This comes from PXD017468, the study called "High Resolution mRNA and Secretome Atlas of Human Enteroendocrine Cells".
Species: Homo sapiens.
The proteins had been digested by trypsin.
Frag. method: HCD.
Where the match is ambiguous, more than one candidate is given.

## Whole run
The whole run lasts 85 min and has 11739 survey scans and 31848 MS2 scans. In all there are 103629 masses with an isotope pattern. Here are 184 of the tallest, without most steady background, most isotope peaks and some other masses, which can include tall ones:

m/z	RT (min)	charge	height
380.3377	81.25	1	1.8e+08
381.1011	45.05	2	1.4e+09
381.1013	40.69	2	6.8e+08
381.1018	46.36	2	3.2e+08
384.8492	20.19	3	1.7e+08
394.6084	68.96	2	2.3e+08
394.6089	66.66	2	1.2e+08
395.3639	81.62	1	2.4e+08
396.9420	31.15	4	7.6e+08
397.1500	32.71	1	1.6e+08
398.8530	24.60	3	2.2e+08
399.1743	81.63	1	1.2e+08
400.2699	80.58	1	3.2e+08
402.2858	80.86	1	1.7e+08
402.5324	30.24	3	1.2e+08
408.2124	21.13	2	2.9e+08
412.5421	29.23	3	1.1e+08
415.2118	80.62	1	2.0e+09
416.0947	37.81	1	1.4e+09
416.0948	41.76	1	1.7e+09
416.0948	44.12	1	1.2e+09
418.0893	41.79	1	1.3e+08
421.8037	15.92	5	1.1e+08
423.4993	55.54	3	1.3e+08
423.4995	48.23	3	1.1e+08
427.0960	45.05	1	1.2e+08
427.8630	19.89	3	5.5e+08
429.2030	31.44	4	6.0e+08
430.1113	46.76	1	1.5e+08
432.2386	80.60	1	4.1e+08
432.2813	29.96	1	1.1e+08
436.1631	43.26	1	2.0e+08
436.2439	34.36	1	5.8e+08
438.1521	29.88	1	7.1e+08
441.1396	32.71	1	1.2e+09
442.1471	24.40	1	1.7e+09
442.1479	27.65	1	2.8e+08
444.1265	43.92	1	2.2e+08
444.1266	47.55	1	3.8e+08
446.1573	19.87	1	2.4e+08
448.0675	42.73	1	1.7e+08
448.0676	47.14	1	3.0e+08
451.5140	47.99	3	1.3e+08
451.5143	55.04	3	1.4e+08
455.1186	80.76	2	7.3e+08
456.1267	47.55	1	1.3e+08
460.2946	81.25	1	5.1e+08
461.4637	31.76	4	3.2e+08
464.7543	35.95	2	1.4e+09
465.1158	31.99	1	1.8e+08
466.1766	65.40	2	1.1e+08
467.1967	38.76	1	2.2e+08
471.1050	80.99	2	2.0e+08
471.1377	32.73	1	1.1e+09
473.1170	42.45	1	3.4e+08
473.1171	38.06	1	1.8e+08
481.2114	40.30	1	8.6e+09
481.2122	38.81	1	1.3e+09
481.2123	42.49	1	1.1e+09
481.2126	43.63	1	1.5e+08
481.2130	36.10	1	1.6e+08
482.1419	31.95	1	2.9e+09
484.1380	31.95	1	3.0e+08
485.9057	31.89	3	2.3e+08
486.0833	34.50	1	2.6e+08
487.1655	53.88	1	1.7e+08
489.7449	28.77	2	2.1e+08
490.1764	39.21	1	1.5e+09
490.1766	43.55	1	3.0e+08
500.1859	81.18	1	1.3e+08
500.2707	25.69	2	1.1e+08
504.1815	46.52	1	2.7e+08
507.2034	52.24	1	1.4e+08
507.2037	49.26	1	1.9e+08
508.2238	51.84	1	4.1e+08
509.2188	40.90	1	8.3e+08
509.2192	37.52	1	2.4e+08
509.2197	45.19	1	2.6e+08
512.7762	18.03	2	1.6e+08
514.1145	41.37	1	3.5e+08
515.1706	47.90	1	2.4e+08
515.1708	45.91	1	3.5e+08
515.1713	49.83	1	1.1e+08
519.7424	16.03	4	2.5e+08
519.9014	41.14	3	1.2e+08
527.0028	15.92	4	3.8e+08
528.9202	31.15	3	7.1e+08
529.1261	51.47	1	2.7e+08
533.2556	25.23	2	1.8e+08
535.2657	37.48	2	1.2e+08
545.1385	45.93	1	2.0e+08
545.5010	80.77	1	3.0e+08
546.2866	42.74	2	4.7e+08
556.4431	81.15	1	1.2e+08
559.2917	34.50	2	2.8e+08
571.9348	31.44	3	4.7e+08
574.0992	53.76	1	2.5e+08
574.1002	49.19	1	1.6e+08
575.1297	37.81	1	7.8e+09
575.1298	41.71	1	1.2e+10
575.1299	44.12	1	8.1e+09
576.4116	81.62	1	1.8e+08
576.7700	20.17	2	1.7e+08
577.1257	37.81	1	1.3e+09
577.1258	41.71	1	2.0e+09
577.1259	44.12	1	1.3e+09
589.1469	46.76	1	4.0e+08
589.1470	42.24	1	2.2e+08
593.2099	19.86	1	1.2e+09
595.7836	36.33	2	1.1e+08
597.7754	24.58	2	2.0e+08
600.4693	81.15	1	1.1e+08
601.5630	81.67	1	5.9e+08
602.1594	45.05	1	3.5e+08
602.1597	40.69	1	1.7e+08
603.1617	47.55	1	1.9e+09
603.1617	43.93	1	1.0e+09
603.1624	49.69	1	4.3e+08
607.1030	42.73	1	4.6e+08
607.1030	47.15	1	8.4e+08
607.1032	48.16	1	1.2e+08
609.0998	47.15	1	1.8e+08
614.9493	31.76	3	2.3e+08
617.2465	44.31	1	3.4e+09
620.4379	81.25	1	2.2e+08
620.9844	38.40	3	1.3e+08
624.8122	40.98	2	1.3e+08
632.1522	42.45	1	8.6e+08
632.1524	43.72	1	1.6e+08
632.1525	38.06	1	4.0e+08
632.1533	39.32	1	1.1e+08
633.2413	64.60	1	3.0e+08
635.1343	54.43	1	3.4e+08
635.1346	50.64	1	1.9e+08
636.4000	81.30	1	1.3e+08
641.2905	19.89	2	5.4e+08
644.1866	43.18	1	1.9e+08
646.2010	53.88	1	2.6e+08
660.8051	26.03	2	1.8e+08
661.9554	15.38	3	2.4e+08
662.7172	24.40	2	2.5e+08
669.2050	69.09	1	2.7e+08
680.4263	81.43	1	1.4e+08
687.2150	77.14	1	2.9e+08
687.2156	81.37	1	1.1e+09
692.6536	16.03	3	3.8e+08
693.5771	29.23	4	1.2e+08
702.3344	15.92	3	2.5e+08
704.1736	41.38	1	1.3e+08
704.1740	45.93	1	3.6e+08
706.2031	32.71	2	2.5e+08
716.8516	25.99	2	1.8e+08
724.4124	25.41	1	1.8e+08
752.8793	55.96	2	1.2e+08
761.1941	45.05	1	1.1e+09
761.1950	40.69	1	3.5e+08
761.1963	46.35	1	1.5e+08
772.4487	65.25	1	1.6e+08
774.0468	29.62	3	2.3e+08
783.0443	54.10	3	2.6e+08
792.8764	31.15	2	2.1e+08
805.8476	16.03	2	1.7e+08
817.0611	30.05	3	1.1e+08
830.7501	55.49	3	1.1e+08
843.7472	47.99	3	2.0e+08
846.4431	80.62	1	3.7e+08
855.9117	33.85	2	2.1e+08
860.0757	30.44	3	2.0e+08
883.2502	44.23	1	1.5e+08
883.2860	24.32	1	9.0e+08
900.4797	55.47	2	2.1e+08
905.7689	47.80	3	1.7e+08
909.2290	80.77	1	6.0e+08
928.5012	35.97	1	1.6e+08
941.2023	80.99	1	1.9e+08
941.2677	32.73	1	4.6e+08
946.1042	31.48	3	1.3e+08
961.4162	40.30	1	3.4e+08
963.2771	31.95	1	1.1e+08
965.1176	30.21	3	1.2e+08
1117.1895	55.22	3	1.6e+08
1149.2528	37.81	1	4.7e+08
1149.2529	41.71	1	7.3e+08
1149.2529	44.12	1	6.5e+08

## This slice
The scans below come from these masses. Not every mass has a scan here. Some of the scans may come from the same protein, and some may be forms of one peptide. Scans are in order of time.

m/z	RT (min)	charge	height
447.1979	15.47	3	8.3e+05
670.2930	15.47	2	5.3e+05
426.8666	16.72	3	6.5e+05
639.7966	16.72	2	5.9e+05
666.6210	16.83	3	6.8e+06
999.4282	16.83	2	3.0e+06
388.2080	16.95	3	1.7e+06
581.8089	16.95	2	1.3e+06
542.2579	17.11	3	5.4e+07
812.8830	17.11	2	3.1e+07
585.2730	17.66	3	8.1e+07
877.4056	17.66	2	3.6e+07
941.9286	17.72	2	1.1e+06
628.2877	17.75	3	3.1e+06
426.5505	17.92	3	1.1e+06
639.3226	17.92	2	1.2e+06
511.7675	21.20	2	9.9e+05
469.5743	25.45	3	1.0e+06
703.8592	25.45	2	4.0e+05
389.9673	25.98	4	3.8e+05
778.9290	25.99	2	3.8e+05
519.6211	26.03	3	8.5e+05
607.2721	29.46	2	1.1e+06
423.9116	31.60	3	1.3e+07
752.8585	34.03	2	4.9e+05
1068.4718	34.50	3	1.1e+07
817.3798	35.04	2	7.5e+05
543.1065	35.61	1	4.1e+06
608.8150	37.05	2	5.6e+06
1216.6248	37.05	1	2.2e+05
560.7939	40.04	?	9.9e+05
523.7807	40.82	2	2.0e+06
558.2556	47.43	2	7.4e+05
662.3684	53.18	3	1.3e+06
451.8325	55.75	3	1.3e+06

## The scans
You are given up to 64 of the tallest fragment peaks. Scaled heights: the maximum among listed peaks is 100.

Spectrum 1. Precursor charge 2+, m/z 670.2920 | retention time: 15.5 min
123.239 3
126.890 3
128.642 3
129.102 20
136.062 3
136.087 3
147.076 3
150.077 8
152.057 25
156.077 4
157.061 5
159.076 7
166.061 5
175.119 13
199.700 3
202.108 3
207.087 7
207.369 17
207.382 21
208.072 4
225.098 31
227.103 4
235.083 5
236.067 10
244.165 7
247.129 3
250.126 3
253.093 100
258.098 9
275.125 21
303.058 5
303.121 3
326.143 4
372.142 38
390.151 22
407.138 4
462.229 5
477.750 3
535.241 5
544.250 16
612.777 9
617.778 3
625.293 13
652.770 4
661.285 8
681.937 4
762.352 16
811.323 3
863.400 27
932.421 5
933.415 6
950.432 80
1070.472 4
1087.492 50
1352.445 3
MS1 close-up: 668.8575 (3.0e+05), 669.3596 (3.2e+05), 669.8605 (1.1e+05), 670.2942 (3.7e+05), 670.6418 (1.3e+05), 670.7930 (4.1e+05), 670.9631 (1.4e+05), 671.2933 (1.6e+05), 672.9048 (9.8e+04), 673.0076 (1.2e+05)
Explained peaks: 159.08 = internal AS, 225.10 = a2, 235.08 = b2-H2O, 247.13 = internal HH-CO, 253.09 = b2, 275.13 = internal HH, 326.14 = internal HST, 372.14 = b3-H2O, 390.15 = b3, 462.23 = y4, 535.24 = y9-H2O^2, 544.25 = y9^2, 612.78 = y10^2, 625.29 = y5, 661.29 = precursor-H2O^2, 762.35 = y6, 863.40 = y7, 932.42 = y8-H2O, 950.43 = y8, 1070.47 = y9-NH3, 1087.49 = y9
Likeliest peptide: DHHSTHYRASE, probability 99%

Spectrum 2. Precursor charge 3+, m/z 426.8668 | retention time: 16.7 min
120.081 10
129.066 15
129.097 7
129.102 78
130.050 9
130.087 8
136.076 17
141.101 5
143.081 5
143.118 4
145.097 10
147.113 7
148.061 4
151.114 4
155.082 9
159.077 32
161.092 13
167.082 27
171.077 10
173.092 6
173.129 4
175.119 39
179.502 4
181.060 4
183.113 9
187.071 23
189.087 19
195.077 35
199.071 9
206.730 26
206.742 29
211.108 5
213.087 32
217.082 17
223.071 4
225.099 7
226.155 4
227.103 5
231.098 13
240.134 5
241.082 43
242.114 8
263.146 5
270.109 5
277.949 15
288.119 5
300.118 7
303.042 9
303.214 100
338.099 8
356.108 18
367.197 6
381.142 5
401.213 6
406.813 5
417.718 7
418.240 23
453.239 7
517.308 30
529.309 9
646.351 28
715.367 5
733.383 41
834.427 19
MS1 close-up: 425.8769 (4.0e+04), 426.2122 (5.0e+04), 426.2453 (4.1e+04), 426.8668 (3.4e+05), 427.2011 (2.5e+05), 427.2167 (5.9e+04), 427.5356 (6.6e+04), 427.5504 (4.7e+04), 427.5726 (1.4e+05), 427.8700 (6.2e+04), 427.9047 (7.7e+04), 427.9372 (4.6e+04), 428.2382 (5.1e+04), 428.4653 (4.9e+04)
Explained peaks: 175.12 = y1, 231.10 = a2, 241.08 = b2-H2O, 270.11 = internal DAT-H2O, 288.12 = internal DAT, 303.21 = y2, 356.11 = b3-H2O, 367.20 = y6^2, 401.21 = y3-NH3, 417.72 = y7^2, 418.24 = y3, 453.24 = y8^2, 517.31 = y4, 646.35 = y5, 715.37 = y6-H2O, 733.38 = y6, 834.43 = y7
Likeliest peptide: EEDATSEVDKR, probability 99%

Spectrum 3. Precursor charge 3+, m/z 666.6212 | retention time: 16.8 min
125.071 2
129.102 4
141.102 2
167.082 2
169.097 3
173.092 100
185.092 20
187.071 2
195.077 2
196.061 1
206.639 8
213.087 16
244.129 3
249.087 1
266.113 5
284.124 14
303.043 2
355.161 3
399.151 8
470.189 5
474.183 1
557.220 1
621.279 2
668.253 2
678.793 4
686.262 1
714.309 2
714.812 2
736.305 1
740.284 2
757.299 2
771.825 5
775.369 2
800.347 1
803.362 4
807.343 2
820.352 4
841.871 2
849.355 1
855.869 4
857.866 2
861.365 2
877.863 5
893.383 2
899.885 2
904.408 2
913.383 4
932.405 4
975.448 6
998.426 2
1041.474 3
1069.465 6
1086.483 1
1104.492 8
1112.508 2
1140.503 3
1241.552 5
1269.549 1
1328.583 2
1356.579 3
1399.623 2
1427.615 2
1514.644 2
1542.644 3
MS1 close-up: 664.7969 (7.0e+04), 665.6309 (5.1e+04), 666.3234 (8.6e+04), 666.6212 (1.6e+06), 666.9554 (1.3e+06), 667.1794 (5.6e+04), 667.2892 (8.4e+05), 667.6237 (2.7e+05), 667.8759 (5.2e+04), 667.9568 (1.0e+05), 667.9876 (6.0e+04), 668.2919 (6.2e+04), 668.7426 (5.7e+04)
Explained peaks: 141.10 = internal PA-CO, 169.10 = internal PA, 173.09 = y2, 185.09 = a2, 187.07 = internal AD, 195.08 = b2-H2O, 213.09 = b2, 244.13 = y3, 266.11 = b3-H2O, 284.12 = b3, 355.16 = internal PADA, 399.15 = b4, 470.19 = b5, 557.22 = b6, 621.28 = y13^2, 668.25 = b7-H2O, 686.26 = b7, 757.30 = b8, 800.35 = y17^2, 849.36 = b17^2, 857.87 = y18^2, 877.86 = b18^2, 893.38 = y19^2, 913.38 = b19^2, 975.45 = y11, 1086.48 = y12-H2O, 1104.49 = y12, 1241.55 = y13
Likeliest peptide: DPADASEAHESSSRGEAGAPG, probability 99%

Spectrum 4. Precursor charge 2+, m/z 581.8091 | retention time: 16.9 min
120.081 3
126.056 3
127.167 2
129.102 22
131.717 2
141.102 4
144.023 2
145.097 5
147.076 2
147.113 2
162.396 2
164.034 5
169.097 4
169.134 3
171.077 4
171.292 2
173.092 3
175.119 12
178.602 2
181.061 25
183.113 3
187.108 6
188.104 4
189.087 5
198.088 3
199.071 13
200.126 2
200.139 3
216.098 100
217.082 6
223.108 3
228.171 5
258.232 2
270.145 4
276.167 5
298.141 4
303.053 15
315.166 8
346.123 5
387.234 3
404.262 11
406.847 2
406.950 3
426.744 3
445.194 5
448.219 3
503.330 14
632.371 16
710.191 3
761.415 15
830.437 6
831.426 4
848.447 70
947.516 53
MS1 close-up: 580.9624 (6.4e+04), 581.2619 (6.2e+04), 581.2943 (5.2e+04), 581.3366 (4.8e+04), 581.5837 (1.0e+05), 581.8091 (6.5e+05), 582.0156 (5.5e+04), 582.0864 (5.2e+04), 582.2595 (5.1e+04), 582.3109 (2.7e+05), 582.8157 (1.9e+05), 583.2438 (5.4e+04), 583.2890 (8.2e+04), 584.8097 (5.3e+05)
Explained peaks: 169.10 = internal VS-H2O, 175.12 = y1, 187.11 = internal VS, 188.10 = a2, 189.09 = internal SE-CO, 198.09 = b2-H2O, 199.07 = b2-NH3, 216.10 = b2, 217.08 = internal SE, 228.17 = internal VK, 276.17 = y2, 298.14 = b3-NH3, 315.17 = b3, 346.12 = internal SEE, 387.23 = y3-NH3, 404.26 = y3, 445.19 = internal VSEE, 503.33 = y4, 632.37 = y5, 761.42 = y6, 830.44 = y7-H2O, 831.43 = y7-NH3, 848.45 = y7, 947.52 = y8
Likeliest peptide: SQVSEEVKTR, probability 99%

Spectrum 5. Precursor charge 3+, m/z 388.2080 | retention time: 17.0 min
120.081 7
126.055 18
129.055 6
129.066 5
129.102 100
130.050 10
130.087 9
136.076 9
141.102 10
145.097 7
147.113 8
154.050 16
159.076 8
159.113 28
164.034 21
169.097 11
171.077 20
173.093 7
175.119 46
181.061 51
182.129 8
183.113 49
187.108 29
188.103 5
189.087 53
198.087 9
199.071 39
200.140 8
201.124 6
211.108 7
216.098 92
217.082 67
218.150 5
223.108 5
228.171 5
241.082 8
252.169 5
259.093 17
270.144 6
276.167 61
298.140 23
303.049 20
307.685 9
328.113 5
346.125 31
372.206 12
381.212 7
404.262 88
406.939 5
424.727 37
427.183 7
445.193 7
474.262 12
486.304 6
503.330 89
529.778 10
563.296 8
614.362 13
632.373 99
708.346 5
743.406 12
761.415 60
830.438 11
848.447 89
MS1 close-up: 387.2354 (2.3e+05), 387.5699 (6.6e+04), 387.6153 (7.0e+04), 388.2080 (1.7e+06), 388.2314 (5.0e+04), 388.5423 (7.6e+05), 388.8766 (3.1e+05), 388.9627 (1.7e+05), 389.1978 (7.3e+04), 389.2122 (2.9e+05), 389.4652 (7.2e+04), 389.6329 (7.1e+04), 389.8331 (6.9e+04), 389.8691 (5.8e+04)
Same neutral mass as scan 4, in a different charge state and at about the same time. The peaks in common include scan 4's b2, y1, y2, y3, y4, y5, y6 and y7.
Explained peaks: 159.11 = internal VS-CO, 169.10 = internal VS-H2O, 175.12 = y1, 187.11 = internal VS, 188.10 = a2, 189.09 = internal SE-CO, 198.09 = b2-H2O, 199.07 = b2-NH3, 216.10 = b2, 217.08 = internal SE, 228.17 = internal VK, 241.08 = internal EE-H2O, 252.17 = y4^2, 259.09 = internal EE, 276.17 = y2, 298.14 = b3-NH3, 307.69 = y5-H2O^2, 328.11 = internal SEE-H2O, 346.13 = internal SEE, 372.21 = y6-H2O^2, 381.21 = y6^2, 404.26 = y3, 424.73 = y7^2, 445.19 = internal VSEE, 474.26 = y8^2, 486.30 = y4-NH3, 503.33 = y4, 529.78 = y9-NH3^2, 614.36 = y5-H2O, 632.37 = y5, 743.41 = y6-H2O, 761.42 = y6, 830.44 = y7-H2O, 848.45 = y7
Likeliest peptide: SQVSEEVKTR, probability 99%

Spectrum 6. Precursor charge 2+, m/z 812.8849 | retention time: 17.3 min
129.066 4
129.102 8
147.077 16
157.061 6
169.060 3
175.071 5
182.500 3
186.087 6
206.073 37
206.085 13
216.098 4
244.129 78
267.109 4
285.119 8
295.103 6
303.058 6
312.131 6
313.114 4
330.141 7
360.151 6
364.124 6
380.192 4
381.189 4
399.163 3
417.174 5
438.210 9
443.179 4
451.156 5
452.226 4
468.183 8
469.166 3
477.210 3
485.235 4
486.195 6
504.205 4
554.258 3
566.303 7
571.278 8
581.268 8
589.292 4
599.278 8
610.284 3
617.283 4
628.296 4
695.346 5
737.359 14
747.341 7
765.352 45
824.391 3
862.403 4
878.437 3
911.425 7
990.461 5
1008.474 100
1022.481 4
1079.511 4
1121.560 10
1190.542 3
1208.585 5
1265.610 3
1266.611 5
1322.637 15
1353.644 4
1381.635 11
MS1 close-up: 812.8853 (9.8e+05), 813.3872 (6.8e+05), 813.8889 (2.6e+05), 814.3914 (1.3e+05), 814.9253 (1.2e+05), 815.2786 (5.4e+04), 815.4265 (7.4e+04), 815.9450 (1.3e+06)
Explained peaks: 129.07 = y1-H2O, 147.08 = y1, 157.06 = b2-H2O, 175.07 = b2, 186.09 = internal QG, 216.10 = internal SQ, 244.13 = y2, 285.12 = b3-H2O, 330.14 = internal SQGG, 360.15 = b4, 381.19 = y3, 399.16 = b5-H2O, 417.17 = b5, 438.21 = y4, 443.18 = internal PSEE, 452.23 = internal EKGH, 486.20 = b6-H2O, 504.21 = b6, 566.30 = y5, 589.29 = a7, 599.28 = b7-H2O, 617.28 = b7, 628.30 = internal PSEEKG, 695.35 = y6, 824.39 = y7, 911.43 = y8, 990.46 = y9-H2O, 1008.47 = y9, 1121.56 = y10, 1208.59 = y11, 1265.61 = y12, 1266.61 = y12+i, 1322.64 = y13, 1353.64 = a14, 1381.64 = b14
Likeliest peptide: SSQGGSLPSEEKGHPQ, probability 99%

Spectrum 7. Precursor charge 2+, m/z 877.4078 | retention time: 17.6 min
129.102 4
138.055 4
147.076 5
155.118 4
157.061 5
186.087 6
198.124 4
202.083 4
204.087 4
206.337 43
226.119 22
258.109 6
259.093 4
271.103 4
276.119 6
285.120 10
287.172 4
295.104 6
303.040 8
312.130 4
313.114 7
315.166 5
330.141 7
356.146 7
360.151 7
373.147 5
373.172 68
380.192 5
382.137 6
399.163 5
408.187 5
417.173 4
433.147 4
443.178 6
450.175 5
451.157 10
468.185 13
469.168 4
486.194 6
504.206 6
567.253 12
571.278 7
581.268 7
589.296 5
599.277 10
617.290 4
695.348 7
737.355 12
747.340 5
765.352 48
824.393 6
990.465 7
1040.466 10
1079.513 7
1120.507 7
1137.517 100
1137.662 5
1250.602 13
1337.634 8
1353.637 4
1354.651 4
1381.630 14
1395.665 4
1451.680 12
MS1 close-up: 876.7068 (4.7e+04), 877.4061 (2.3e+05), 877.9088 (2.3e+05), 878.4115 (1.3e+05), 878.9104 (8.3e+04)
Compared with scan 6, the neutral mass is about 129.05 Da heavier. The peaks in common include scan 6's b4, b5, b6, b7 and b14. Shifted by that mass: scan 6's y1 to 276.12 (y2 here), y2 to 373.17 (y3 here), y4 to 567.25 (y5 here), y5 to 695.35 (y6 here), y6 to 824.39 (y7 here).
Explained peaks: 147.08 = a2, 157.06 = b2-H2O, 186.09 = internal QG, 198.12 = internal PQ-CO, 202.08 = internal GGS, 226.12 = internal PQ, 258.11 = y2-H2O, 259.09 = y2-NH3, 276.12 = y2, 285.12 = b3-H2O, 315.17 = internal EKG, 330.14 = internal SQGG, 356.15 = y3-NH3, 360.15 = b4, 373.17 = y3, 399.16 = b5-H2O, 417.17 = b5, 443.18 = internal PSEE, 486.19 = b6-H2O, 504.21 = b6, 567.25 = y5, 589.30 = a7, 599.28 = b7-H2O, 617.29 = b7, 695.35 = y6, 824.39 = y7, 1040.47 = y9, 1137.52 = y10, 1250.60 = y11, 1337.63 = y12, 1353.64 = a14, 1354.65 = a14+i, 1381.63 = b14, 1451.68 = y14
Likeliest peptide: SSQGGSLPSEEKGHPQE, probability 99%

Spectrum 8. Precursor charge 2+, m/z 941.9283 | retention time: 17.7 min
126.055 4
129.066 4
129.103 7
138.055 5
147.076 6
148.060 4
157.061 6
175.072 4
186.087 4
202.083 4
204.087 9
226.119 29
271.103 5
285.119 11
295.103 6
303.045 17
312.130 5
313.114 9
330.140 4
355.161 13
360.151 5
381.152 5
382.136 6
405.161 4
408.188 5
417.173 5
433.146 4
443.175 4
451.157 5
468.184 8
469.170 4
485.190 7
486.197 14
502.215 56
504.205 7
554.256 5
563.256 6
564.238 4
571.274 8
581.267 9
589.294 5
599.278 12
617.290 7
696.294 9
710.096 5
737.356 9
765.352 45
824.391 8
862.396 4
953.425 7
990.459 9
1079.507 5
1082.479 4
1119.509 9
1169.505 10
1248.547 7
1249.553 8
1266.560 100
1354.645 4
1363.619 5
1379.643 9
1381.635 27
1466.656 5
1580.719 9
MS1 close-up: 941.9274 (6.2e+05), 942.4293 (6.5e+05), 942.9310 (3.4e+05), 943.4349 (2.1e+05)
Against scan 7, this peptide measures about 129.04 Da heavier. Recurring here: that scan's b4, b5, b6, b7 and b14. Moved by the same mass: that scan's y2 to 405.16 (y3 here), y3 to 502.22 (y4 here), y5 to 696.29 (y6 here), y6 to 824.39 (y7 here), y7 to 953.43 (y8 here).
Explained peaks: 147.08 = a2, 148.06 = y1, 157.06 = b2-H2O, 175.07 = b2, 186.09 = internal QG, 202.08 = internal GGS, 226.12 = internal PQ, 285.12 = b3-H2O, 330.14 = internal SQGG, 355.16 = internal PQE, 360.15 = b4, 405.16 = y3, 417.17 = b5, 443.18 = internal PSEE, 485.19 = y4-NH3, 486.20 = b6-H2O, 502.22 = y4, 504.21 = b6, 571.27 = internal PSEEK, 589.29 = a7, 599.28 = b7-H2O, 617.29 = b7, 696.29 = y6, 824.39 = y7, 953.43 = y8, 1082.48 = y9, 1169.51 = y10, 1248.55 = y11-H2O, 1249.55 = y11-H2O+i, 1266.56 = y11, 1363.62 = b14-H2O, 1379.64 = y12, 1381.64 = b14, 1580.72 = y15
Likeliest peptide: SSQGGSLPSEEKGHPQEE, probability 99%

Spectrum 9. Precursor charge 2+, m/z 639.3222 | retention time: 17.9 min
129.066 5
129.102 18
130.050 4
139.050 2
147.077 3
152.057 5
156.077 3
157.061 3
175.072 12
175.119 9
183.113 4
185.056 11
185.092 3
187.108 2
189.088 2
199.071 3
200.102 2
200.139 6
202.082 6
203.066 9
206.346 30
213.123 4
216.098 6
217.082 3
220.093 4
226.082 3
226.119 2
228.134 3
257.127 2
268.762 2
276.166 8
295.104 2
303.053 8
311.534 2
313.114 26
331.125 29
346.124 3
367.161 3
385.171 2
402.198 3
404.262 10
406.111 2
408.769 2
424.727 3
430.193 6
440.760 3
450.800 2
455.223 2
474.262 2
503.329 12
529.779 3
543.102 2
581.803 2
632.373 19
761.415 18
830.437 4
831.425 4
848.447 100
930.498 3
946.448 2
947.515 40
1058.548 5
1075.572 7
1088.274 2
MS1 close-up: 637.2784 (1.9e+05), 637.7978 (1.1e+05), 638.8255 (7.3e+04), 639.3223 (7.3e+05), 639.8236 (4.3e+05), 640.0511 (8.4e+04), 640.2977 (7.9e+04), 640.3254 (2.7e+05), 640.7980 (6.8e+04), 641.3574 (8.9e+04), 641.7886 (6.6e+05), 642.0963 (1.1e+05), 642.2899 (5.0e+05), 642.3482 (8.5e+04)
Compared with scan 4, the neutral mass is about 115.03 Da heavier. Shared peaks include scan 4's y1, y2, y3, y4, y5, y6, y7 and y8. Moved by the same mass: that scan's b2 to 331.13 (b3 here), b3 to 430.19 (b4 here).
Explained peaks: 175.07 = a2, 175.12 = y1, 185.06 = b2-H2O, 187.11 = internal VS, 189.09 = internal SE-CO, 199.07 = internal SE-H2O, 200.14 = internal QV-CO, 203.07 = b2, 216.10 = internal SQ, 217.08 = internal SE, 228.13 = internal QV, 276.17 = y2, 313.11 = b3-H2O, 331.13 = b3, 346.12 = internal SEE, 402.20 = a4, 404.26 = y3, 424.73 = y7^2, 430.19 = b4, 474.26 = y8^2, 503.33 = y4, 529.78 = y9-NH3^2, 581.80 = y10^2, 632.37 = y5, 761.42 = y6, 830.44 = y7-H2O, 831.43 = y7-NH3, 848.45 = y7, 947.52 = y8, 1058.55 = y9-NH3, 1075.57 = y9
Likeliest peptide: DSQVSEEVKTR, probability 99%

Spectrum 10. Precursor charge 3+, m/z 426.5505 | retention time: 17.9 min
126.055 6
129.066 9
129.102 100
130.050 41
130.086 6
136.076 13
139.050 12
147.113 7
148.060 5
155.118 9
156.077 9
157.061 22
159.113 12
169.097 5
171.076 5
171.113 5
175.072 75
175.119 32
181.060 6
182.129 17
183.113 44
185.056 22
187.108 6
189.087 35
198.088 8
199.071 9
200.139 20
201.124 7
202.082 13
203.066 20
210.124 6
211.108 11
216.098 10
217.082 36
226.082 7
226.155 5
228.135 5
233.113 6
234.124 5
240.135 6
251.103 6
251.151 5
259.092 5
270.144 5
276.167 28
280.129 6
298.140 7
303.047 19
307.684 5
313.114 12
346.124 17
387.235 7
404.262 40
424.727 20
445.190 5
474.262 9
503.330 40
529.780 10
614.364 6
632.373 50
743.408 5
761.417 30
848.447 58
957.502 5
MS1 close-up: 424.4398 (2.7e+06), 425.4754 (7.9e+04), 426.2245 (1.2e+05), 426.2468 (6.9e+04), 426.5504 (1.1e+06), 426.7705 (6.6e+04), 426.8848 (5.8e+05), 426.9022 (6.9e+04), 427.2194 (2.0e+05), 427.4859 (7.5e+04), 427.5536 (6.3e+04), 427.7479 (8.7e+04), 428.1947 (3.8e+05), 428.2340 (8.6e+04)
The same neutral mass as scan 9, at another charge and at about the same time. Shared peaks include that scan's y2, y3, y4, y5, y6, y7, y7^2 and y8^2.
Explained peaks: 159.11 = internal VS-CO, 169.10 = internal VS-H2O, 175.07 = a2, 175.12 = y1, 185.06 = b2-H2O, 187.11 = internal VS, 189.09 = internal SE-CO, 198.09 = internal SQ-H2O, 199.07 = internal SE-H2O, 200.14 = internal QV-CO, 203.07 = b2, 216.10 = internal SQ, 217.08 = internal SE, 228.14 = internal QV, 259.09 = internal EE, 276.17 = y2, 307.68 = y5-H2O^2, 313.11 = b3-H2O, 346.12 = internal SEE, 387.24 = y3-NH3, 404.26 = y3, 424.73 = y7^2, 445.19 = internal VSEE, 474.26 = y8^2, 503.33 = y4, 529.78 = y9-NH3^2, 614.36 = y5-H2O, 632.37 = y5, 743.41 = y6-H2O, 761.42 = y6, 848.45 = y7
Likeliest peptide: DSQVSEEVKTR, probability 99%

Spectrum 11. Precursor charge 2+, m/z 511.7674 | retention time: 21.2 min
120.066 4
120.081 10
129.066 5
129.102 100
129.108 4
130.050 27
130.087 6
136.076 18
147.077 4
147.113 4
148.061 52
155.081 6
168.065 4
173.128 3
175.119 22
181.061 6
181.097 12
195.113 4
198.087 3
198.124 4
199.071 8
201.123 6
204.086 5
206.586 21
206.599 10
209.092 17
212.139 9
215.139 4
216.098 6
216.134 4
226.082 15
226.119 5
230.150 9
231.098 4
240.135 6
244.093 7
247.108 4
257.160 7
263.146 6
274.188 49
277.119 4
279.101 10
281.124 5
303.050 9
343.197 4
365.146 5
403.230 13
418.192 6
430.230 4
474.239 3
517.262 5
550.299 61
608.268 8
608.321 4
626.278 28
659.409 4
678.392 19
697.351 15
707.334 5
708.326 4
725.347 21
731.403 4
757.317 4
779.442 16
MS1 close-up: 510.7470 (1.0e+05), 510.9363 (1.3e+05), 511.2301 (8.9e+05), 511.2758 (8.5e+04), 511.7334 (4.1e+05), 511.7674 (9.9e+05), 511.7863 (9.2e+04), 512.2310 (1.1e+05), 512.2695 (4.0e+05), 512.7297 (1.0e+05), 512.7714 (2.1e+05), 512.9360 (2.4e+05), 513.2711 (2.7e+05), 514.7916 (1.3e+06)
Explained peaks: 120.08 = Imm-F, 175.12 = y1, 216.10 = a2, 226.08 = b2-H2O, 244.09 = b2, 257.16 = y2-NH3, 274.19 = y2, 403.23 = y3, 550.30 = y4, 678.39 = y5, 779.44 = y6
Likeliest peptide: ENTKFEVR, probability 99%

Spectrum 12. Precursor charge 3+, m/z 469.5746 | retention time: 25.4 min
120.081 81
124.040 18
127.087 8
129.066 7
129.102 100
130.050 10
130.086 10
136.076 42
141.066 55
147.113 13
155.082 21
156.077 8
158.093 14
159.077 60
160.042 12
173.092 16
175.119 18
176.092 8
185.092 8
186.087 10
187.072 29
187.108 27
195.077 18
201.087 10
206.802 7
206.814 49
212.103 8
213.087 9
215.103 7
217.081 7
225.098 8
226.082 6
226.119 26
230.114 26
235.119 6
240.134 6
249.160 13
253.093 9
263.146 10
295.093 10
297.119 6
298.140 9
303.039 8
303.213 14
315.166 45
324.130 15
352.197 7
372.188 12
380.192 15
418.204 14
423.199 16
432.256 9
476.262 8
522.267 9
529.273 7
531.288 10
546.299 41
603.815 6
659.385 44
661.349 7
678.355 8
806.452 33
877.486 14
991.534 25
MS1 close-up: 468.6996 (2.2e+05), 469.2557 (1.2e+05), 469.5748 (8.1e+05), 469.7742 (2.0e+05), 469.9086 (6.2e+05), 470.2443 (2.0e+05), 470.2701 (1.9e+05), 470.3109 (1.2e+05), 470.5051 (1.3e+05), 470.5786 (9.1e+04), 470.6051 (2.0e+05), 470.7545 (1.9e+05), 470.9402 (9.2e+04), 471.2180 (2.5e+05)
Explained peaks: 120.08 = Imm-F, 129.10 = y1-H2O, 130.09 = y1-NH3, 147.11 = y1, 159.08 = a2, 187.07 = b2, 303.21 = y2, 432.26 = y3, 529.27 = y4-NH3, 546.30 = y4, 659.39 = y5, 806.45 = y6, 877.49 = y7, 991.53 = y8
Likeliest peptide: GETQNAFLNERK, probability 99%

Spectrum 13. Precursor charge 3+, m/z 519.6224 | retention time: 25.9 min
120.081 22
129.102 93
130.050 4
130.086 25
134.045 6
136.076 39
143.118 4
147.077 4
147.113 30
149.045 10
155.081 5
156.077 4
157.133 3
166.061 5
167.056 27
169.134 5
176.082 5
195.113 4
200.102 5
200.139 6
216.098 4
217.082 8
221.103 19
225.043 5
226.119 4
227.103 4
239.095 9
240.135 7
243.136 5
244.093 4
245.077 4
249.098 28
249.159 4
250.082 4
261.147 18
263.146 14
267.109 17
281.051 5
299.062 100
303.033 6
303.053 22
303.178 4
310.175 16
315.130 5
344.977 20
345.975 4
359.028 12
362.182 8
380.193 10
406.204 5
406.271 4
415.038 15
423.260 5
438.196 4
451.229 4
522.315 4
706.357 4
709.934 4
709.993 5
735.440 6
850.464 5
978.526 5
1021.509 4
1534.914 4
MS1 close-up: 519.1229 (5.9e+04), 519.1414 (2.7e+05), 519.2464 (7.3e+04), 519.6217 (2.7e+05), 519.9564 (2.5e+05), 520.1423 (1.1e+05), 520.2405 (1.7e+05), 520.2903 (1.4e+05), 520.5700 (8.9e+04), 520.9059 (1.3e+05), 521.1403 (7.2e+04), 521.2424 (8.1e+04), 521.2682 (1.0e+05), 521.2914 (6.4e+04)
Explained peaks: 129.10 = y1-H2O, 130.09 = y1-NH3, 136.08 = Imm-Y, 147.08 = y2-NH3^2, 147.11 = y1, 226.12 = b4^2, 249.10 = b2-H2O, 267.11 = b2, 310.18 = y2, 315.13 = internal QDA, 362.18 = b3-H2O, 380.19 = b3, 423.26 = y3, 451.23 = b4, 735.44 = y6, 850.46 = y7, 978.53 = y8, 1021.51 = b9
Likeliest peptide: EHLAKQDAQILYK, probability 99%

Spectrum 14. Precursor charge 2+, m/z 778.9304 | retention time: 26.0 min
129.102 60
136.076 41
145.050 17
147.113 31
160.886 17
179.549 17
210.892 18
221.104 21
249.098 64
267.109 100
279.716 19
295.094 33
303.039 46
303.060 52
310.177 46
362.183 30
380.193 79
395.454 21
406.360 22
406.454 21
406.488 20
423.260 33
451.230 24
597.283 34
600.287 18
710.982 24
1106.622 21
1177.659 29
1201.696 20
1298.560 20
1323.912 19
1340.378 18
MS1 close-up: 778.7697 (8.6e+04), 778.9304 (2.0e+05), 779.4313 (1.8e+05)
The same neutral mass as scan 13, at another charge and at about the same time. The peaks in common include that scan's b2, b3, b4, y1, y2 and y3.
Explained peaks: 129.10 = y1-H2O, 136.08 = Imm-Y, 147.11 = y1, 249.10 = b2-H2O, 267.11 = b2, 310.18 = y2, 362.18 = b3-H2O, 380.19 = b3, 423.26 = y3, 451.23 = b4, 1106.62 = y9, 1177.66 = y10
Likeliest peptide: EHLAKQDAQILYK, probability 99%

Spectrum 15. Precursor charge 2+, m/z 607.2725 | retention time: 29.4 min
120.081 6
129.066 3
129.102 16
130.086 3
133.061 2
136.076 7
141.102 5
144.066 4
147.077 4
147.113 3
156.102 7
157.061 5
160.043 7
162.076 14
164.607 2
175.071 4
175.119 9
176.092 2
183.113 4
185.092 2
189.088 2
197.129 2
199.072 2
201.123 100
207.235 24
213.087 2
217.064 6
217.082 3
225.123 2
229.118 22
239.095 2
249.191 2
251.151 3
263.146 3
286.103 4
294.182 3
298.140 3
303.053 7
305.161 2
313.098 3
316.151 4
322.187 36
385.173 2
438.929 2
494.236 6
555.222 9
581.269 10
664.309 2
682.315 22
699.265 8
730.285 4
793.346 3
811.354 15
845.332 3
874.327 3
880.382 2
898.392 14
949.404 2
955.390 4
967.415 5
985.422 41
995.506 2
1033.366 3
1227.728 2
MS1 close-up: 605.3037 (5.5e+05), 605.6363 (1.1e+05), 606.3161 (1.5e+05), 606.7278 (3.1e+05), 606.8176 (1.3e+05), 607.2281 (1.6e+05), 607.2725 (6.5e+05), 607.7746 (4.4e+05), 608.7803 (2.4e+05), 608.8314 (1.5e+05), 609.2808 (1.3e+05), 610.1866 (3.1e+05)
Explained peaks: 120.08 = Imm-F, 147.08 = internal SS-CO, 157.06 = internal SS-H2O, 175.07 = internal SS, 175.12 = y1, 189.09 = internal TS, 199.07 = internal SE-H2O, 201.12 = a2, 217.08 = internal SE, 229.12 = b2, 298.14 = b3-H2O, 305.16 = y2-NH3, 316.15 = b3, 322.19 = y2, 385.17 = b4-H2O, 494.24 = y4, 581.27 = y5, 664.31 = y6-H2O, 682.32 = y6, 793.35 = y7-H2O, 811.35 = y7, 880.38 = y8-H2O, 898.39 = y8, 967.42 = y9-H2O, 985.42 = y9
Likeliest peptide: DISSETSGDFR, probability 99%

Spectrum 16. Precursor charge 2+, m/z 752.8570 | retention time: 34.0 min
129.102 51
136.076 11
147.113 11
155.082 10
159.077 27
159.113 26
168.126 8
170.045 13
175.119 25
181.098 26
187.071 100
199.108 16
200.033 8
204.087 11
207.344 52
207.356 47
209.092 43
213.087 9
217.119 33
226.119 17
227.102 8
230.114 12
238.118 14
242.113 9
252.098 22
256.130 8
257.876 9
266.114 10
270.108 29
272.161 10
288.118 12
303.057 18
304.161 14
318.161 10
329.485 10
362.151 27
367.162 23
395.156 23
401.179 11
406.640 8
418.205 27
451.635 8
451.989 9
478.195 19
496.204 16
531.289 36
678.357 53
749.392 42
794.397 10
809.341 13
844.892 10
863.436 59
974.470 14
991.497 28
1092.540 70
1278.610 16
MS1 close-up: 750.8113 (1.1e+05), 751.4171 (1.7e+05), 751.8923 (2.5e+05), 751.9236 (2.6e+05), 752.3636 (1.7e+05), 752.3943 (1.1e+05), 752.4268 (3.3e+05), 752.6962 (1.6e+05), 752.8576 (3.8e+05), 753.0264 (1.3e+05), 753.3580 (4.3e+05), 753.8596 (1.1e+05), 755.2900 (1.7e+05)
Explained peaks: 155.08 = internal PG, 159.08 = internal GE-CO, 175.12 = y1, 187.07 = internal GE, 199.11 = a2, 209.09 = b2-H2O, 227.10 = b2, 230.11 = internal TQ, 256.13 = a3, 266.11 = b3-H2O, 270.11 = internal GET-H2O, 288.12 = internal GET, 304.16 = y2, 395.16 = b4-H2O, 401.18 = y3-NH3, 418.21 = y3, 496.20 = b5-H2O, 531.29 = y4, 678.36 = y5, 749.39 = y6, 809.34 = b8-H2O, 863.44 = y7, 974.47 = y8-NH3, 991.50 = y8, 1092.54 = y9, 1278.61 = y11
Likeliest peptide: EPGETQNAFLNER, probability 99%

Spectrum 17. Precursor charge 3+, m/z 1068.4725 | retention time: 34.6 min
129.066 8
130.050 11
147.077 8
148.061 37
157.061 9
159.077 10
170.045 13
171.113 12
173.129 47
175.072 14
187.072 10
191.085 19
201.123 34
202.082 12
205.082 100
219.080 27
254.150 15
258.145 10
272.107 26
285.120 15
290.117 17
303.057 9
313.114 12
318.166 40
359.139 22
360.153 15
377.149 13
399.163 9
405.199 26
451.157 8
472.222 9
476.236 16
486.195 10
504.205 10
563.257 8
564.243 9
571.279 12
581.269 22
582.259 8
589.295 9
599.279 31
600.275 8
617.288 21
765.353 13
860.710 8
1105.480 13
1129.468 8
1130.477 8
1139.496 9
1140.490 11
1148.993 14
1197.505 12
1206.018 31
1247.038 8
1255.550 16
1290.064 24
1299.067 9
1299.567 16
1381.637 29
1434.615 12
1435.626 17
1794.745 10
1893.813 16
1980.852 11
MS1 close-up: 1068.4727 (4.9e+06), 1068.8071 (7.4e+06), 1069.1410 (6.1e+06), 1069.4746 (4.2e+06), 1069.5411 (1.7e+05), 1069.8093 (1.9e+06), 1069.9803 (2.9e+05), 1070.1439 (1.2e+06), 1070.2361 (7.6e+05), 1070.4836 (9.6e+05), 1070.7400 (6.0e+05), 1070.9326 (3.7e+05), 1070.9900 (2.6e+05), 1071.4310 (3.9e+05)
Compared with scan 8, the neutral mass is about 1320.55 Da heavier. The peaks in common include that scan's b2, b4, b6, b7, b14 and y1.
Explained peaks: 130.05 = y1-H2O, 147.08 = a2, 148.06 = y1, 157.06 = b2-H2O, 159.08 = internal AS, 171.11 = internal LG, 173.13 = internal SL-CO, 175.07 = b2, 187.07 = y2-H2O, 191.09 = internal SM-CO, 201.12 = internal SL, 202.08 = internal SN, 205.08 = y2, 219.08 = internal SM, 258.15 = internal EK, 272.11 = internal SMA-H2O, 285.12 = b3-H2O, 290.12 = internal SMA, 318.17 = y3, 360.15 = b4, 377.15 = internal SMAS, 399.16 = b5-H2O, 405.20 = y4, 476.24 = y5, 486.20 = b6-H2O, 504.21 = b6, 589.30 = a7, 599.28 = b7-H2O, 617.29 = b7, 1105.48 = b21^2, 1140.49 = b22-NH3^2, 1148.99 = b22^2, 1197.51 = b23-NH3^2, 1206.02 = b23^2, 1247.04 = b24-NH3^2, 1255.55 = b24^2, 1290.06 = b25-H2O^2, 1299.07 = b25^2, 1299.57 = b25^2+i, 1381.64 = b14, 1434.62 = b28-H2O^2
Likeliest peptide: SSQGGSLPSEEKGHPQEESEESNVSMASLGE, probability 99%

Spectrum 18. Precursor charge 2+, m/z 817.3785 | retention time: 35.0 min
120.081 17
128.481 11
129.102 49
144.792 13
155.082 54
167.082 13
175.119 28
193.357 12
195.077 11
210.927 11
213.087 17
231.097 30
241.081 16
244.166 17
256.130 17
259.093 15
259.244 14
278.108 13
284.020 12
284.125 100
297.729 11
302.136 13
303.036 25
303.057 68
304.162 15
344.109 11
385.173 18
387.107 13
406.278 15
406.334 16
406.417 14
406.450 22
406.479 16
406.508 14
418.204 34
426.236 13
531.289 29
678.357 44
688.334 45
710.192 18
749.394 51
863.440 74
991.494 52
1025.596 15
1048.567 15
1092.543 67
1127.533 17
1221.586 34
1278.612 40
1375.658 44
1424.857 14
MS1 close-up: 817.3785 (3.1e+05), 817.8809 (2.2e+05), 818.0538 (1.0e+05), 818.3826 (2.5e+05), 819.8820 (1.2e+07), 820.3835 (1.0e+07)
Compared with scan 16, the neutral mass is about 129.04 Da heavier. Recurring here: that scan's y3, y4, y5, y6, y7, y8, y9 and y11.
Explained peaks: 120.08 = Imm-F, 155.08 = internal PG, 175.12 = y1, 231.10 = a2, 241.08 = b2-H2O, 259.09 = b2, 284.13 = internal EPG, 304.16 = y2, 385.17 = internal PGET, 418.20 = y3, 531.29 = y4, 678.36 = y5, 688.33 = y12^2, 749.39 = y6, 863.44 = y7, 991.49 = y8, 1092.54 = y9, 1221.59 = y10, 1278.61 = y11, 1375.66 = y12
Likeliest peptide: EEPGETQNAFLNER, probability 99%

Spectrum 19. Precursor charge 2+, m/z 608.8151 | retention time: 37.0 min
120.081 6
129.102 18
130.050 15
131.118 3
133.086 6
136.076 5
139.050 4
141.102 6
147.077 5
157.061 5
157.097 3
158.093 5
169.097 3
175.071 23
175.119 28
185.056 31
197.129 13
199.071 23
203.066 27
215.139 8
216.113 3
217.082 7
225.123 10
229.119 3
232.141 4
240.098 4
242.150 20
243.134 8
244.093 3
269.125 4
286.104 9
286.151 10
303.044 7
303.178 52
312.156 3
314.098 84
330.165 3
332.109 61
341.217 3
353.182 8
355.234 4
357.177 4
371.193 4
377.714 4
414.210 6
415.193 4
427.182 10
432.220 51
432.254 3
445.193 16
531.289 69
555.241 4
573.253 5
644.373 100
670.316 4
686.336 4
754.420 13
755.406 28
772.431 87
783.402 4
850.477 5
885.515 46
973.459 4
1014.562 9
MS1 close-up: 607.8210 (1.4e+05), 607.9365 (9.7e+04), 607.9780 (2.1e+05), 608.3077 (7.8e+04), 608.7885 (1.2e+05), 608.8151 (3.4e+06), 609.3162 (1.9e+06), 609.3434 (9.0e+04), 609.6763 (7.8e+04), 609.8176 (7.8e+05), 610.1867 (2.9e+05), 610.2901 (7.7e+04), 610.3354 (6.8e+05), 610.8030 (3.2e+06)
Explained peaks: 158.09 = y1-NH3, 175.07 = a2, 175.12 = y1, 185.06 = b2-H2O, 199.07 = internal SE-H2O, 203.07 = b2, 215.14 = internal EL-CO, 217.08 = internal SE, 225.12 = internal EL-H2O, 229.12 = internal VE, 242.15 = internal LQ, 243.13 = internal EL, 286.15 = y2-NH3, 303.18 = y2, 312.16 = internal SEL-H2O, 314.10 = b3-H2O, 330.17 = internal SEL, 332.11 = b3, 341.22 = internal QLV, 353.18 = internal ELQ-H2O, 355.23 = internal LQL, 357.18 = internal VEQ, 371.19 = internal ELQ, 377.71 = y6-H2O^2, 414.21 = y3-H2O, 415.19 = y3-NH3, 427.18 = b4-H2O, 432.22 = y3, 445.19 = b4, 531.29 = y4, 555.24 = b5-H2O, 573.25 = b5, 644.37 = y5, 686.34 = b6, 754.42 = y6-H2O, 755.41 = y6-NH3, 772.43 = y6, 885.52 = y7, 1014.56 = y8
Likeliest peptide: DSELQLVEQR, probability 99%

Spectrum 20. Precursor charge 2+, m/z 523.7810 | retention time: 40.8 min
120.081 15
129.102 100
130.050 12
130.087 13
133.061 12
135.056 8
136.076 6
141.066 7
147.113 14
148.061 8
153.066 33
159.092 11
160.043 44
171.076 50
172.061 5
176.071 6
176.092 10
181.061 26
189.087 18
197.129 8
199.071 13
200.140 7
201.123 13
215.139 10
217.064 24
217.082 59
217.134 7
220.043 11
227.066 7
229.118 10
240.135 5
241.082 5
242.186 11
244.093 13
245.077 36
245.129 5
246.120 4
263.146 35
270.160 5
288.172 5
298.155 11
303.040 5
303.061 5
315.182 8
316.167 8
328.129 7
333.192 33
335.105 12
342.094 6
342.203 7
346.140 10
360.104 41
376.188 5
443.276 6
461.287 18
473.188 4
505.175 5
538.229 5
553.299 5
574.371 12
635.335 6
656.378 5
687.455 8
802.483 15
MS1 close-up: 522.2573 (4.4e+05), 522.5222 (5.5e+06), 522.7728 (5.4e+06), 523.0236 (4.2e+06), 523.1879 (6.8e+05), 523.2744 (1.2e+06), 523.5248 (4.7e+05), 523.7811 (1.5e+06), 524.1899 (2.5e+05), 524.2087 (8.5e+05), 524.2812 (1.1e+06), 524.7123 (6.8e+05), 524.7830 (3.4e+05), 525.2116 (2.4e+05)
Explained peaks: 129.10 = y1-H2O, 130.09 = y1-NH3, 147.11 = y1, 159.09 = Imm-W, 217.08 = a2, 227.07 = b2-H2O, 245.08 = b2, 315.18 = y2-H2O, 316.17 = y2-NH3, 333.19 = y2, 342.09 = b3-H2O, 342.20 = internal DLI, 360.10 = b3, 443.28 = y3-H2O, 461.29 = y3, 473.19 = b4, 574.37 = y4, 687.46 = y5, 802.48 = y6
Likeliest peptide: DEDLIKWK, probability 99%

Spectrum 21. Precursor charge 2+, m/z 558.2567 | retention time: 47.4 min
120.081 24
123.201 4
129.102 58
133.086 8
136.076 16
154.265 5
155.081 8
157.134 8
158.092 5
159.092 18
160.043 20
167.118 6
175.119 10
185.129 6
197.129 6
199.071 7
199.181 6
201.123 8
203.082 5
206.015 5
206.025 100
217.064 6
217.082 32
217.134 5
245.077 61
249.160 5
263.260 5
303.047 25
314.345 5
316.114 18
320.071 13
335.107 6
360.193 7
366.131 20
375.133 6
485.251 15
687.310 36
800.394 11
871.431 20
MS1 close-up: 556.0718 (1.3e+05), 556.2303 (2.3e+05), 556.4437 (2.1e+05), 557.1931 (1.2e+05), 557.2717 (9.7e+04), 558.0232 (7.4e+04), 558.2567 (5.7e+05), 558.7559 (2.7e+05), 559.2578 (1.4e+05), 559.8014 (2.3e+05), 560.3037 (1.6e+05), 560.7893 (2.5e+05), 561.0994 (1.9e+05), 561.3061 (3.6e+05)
Explained peaks: 120.08 = Imm-F, 136.08 = Imm-Y, 158.09 = y1-NH3, 175.12 = y1, 217.08 = a2, 245.08 = b2, 316.11 = b3, 366.13 = internal SDY, 485.25 = y3, 687.31 = y5, 800.39 = y6, 871.43 = y7
Likeliest peptide: DEAISDYFR, probability 99%

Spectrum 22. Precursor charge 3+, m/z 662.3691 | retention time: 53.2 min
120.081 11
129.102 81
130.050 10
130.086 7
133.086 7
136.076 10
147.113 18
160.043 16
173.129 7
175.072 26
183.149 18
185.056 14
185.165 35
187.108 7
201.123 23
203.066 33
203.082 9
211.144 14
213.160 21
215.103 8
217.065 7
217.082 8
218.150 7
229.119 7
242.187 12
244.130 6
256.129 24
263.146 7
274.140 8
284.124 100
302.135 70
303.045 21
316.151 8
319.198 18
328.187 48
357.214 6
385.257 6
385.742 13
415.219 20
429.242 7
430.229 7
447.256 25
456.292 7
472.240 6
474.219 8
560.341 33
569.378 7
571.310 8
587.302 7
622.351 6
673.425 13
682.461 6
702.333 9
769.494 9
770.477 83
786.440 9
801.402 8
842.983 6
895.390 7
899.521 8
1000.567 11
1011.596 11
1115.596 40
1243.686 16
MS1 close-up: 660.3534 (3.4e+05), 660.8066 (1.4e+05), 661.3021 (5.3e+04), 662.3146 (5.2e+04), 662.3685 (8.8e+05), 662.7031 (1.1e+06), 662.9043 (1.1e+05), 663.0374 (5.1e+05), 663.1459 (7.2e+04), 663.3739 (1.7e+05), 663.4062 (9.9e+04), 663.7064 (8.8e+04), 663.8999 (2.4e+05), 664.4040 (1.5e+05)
Explained peaks: 129.10 = y1-H2O, 130.09 = y1-NH3, 147.11 = y1, 175.07 = a2, 183.15 = internal PL-CO, 185.06 = b2-H2O, 185.17 = internal VL-CO, 187.11 = internal SV, 201.12 = y2-NH3, 203.07 = b2, 211.14 = internal PL, 213.16 = internal VL, 215.10 = internal VD, 217.08 = internal DT, 218.15 = y2, 229.12 = internal DI, 242.19 = internal IK, 244.13 = internal KD, 274.14 = a3, 284.12 = b3-H2O, 302.14 = b3, 319.20 = y3, 328.19 = internal LVD, 357.21 = internal DIK, 385.74 = y7^2, 415.22 = b4, 429.24 = y4-H2O, 430.23 = y4-NH3, 447.26 = y4, 472.24 = internal DIKD, 474.22 = internal KDTE, 560.34 = y5, 622.35 = y11^2, 673.43 = y6, 770.48 = y7, 899.52 = y8, 1000.57 = y9, 1115.60 = y10, 1243.69 = y11
Likeliest peptide: DSVLVDIKDTEPLIQTAK, probability 99%

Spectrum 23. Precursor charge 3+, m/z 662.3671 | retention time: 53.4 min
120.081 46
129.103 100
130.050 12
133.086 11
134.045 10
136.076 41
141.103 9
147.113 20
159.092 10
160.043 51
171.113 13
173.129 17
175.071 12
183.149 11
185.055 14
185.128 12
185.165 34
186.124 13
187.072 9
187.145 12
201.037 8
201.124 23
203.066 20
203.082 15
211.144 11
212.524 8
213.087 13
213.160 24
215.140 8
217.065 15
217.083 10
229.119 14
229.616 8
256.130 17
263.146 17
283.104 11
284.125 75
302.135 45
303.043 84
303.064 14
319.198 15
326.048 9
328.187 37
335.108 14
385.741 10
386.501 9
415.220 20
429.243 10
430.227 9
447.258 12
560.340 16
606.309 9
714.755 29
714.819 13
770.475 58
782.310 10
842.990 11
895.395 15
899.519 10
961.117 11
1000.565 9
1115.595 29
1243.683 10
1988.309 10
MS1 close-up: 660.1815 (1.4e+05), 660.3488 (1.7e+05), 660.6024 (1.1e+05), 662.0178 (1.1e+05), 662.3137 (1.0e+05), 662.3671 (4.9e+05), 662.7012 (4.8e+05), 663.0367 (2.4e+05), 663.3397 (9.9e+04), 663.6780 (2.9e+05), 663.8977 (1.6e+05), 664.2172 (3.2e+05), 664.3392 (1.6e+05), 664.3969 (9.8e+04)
The same precursor as scan 22 and at about the same time. Recurring here: scan 22's y4, y5, y7, y7^2, y8, y9, y10 and y11.
Explained peaks: 129.10 = y1-H2O, 147.11 = y1, 175.07 = a2, 185.06 = b2-H2O, 201.12 = y2-NH3, 203.07 = b2, 284.13 = b3-H2O, 302.14 = b3, 319.20 = y3, 328.19 = internal LVD, 385.74 = y7^2, 415.22 = b4, 429.24 = y4-H2O, 430.23 = y4-NH3, 447.26 = y4, 560.34 = y5, 770.48 = y7, 899.52 = y8, 1000.57 = y9, 1115.60 = y10, 1243.68 = y11
Likeliest peptide: DSVLVDIKDTEPLIQTAK, probability 99%

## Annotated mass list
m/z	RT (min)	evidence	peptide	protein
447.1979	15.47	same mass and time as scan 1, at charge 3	DHHSTHYRASE	CHGB
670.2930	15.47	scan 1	DHHSTHYRASE	CHGB
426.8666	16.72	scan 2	EEDATSEVDKR	CHGB
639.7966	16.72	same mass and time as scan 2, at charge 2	EEDATSEVDKR	CHGB
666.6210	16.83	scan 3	DPADASEAHESSSRGEAGAPG	CHGB
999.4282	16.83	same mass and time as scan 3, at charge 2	DPADASEAHESSSRGEAGAPG	CHGB
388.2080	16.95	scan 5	SQVSEEVKTR	CHGB
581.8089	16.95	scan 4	SQVSEEVKTR	CHGB
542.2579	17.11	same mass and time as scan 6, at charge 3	SSQGGSLPSEEKGHPQ	CHGB
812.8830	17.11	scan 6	SSQGGSLPSEEKGHPQ	CHGB
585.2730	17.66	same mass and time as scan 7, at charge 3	SSQGGSLPSEEKGHPQE	CHGB
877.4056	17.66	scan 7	SSQGGSLPSEEKGHPQE	CHGB
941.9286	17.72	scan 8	SSQGGSLPSEEKGHPQEE	CHGB
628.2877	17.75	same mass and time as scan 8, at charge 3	SSQGGSLPSEEKGHPQEE	CHGB
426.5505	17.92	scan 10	DSQVSEEVKTR	CHGB
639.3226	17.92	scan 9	DSQVSEEVKTR	CHGB
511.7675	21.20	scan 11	ENTKFEVR	CHGB
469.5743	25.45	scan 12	GETQNAFLNERK	CHGB
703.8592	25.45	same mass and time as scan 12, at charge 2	GETQNAFLNERK	CHGB
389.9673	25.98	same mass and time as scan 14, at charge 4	EHLAKQDAQILYK	ANXA3
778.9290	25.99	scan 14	EHLAKQDAQILYK	ANXA3
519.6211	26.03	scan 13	EHLAKQDAQILYK	ANXA3
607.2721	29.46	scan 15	DISSETSGDFR	ANXA3
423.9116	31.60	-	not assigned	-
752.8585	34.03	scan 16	EPGETQNAFLNER	CHGB
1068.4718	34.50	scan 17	SSQGGSLPSEEKGHPQEESEESNVSMASLGE	CHGB
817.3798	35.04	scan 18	EEPGETQNAFLNER	CHGB
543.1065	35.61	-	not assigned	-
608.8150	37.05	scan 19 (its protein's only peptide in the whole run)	DSELQLVEQR	APRT (rests on one peptide)
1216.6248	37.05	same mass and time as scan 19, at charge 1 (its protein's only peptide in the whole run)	DSELQLVEQR	APRT (rests on one peptide)
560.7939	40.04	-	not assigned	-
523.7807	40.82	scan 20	DEDLIKWK	ATIC
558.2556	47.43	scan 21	DEAISDYFR	ATIC
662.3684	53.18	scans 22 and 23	DSVLVDIKDTEPLIQTAK	CCT5
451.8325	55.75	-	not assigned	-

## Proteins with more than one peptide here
- Scans 1, 2, 3, 4, 5, 6, 7, 8, 9, 10, 11, 12, 16, 17 and 18: 13 peptides of Secretogranin-1 (CHGB, P05060). These scans cover residues 77-84, 88-108, 145-155, 189-203, 267-277, 293-323 and 326-336 of its 677 residues.
- Scans 13, 14 and 15: 2 peptides of Annexin A3 (ANXA3, P12429). These scans cover residues 143-153 and 172-184 of its 323 residues.
- Scans 20 and 21: 2 peptides of Bifunctional purine biosynthesis protein ATIC (ATIC, P31939). These scans cover residues 186-194 and 502-509 of its 592 residues.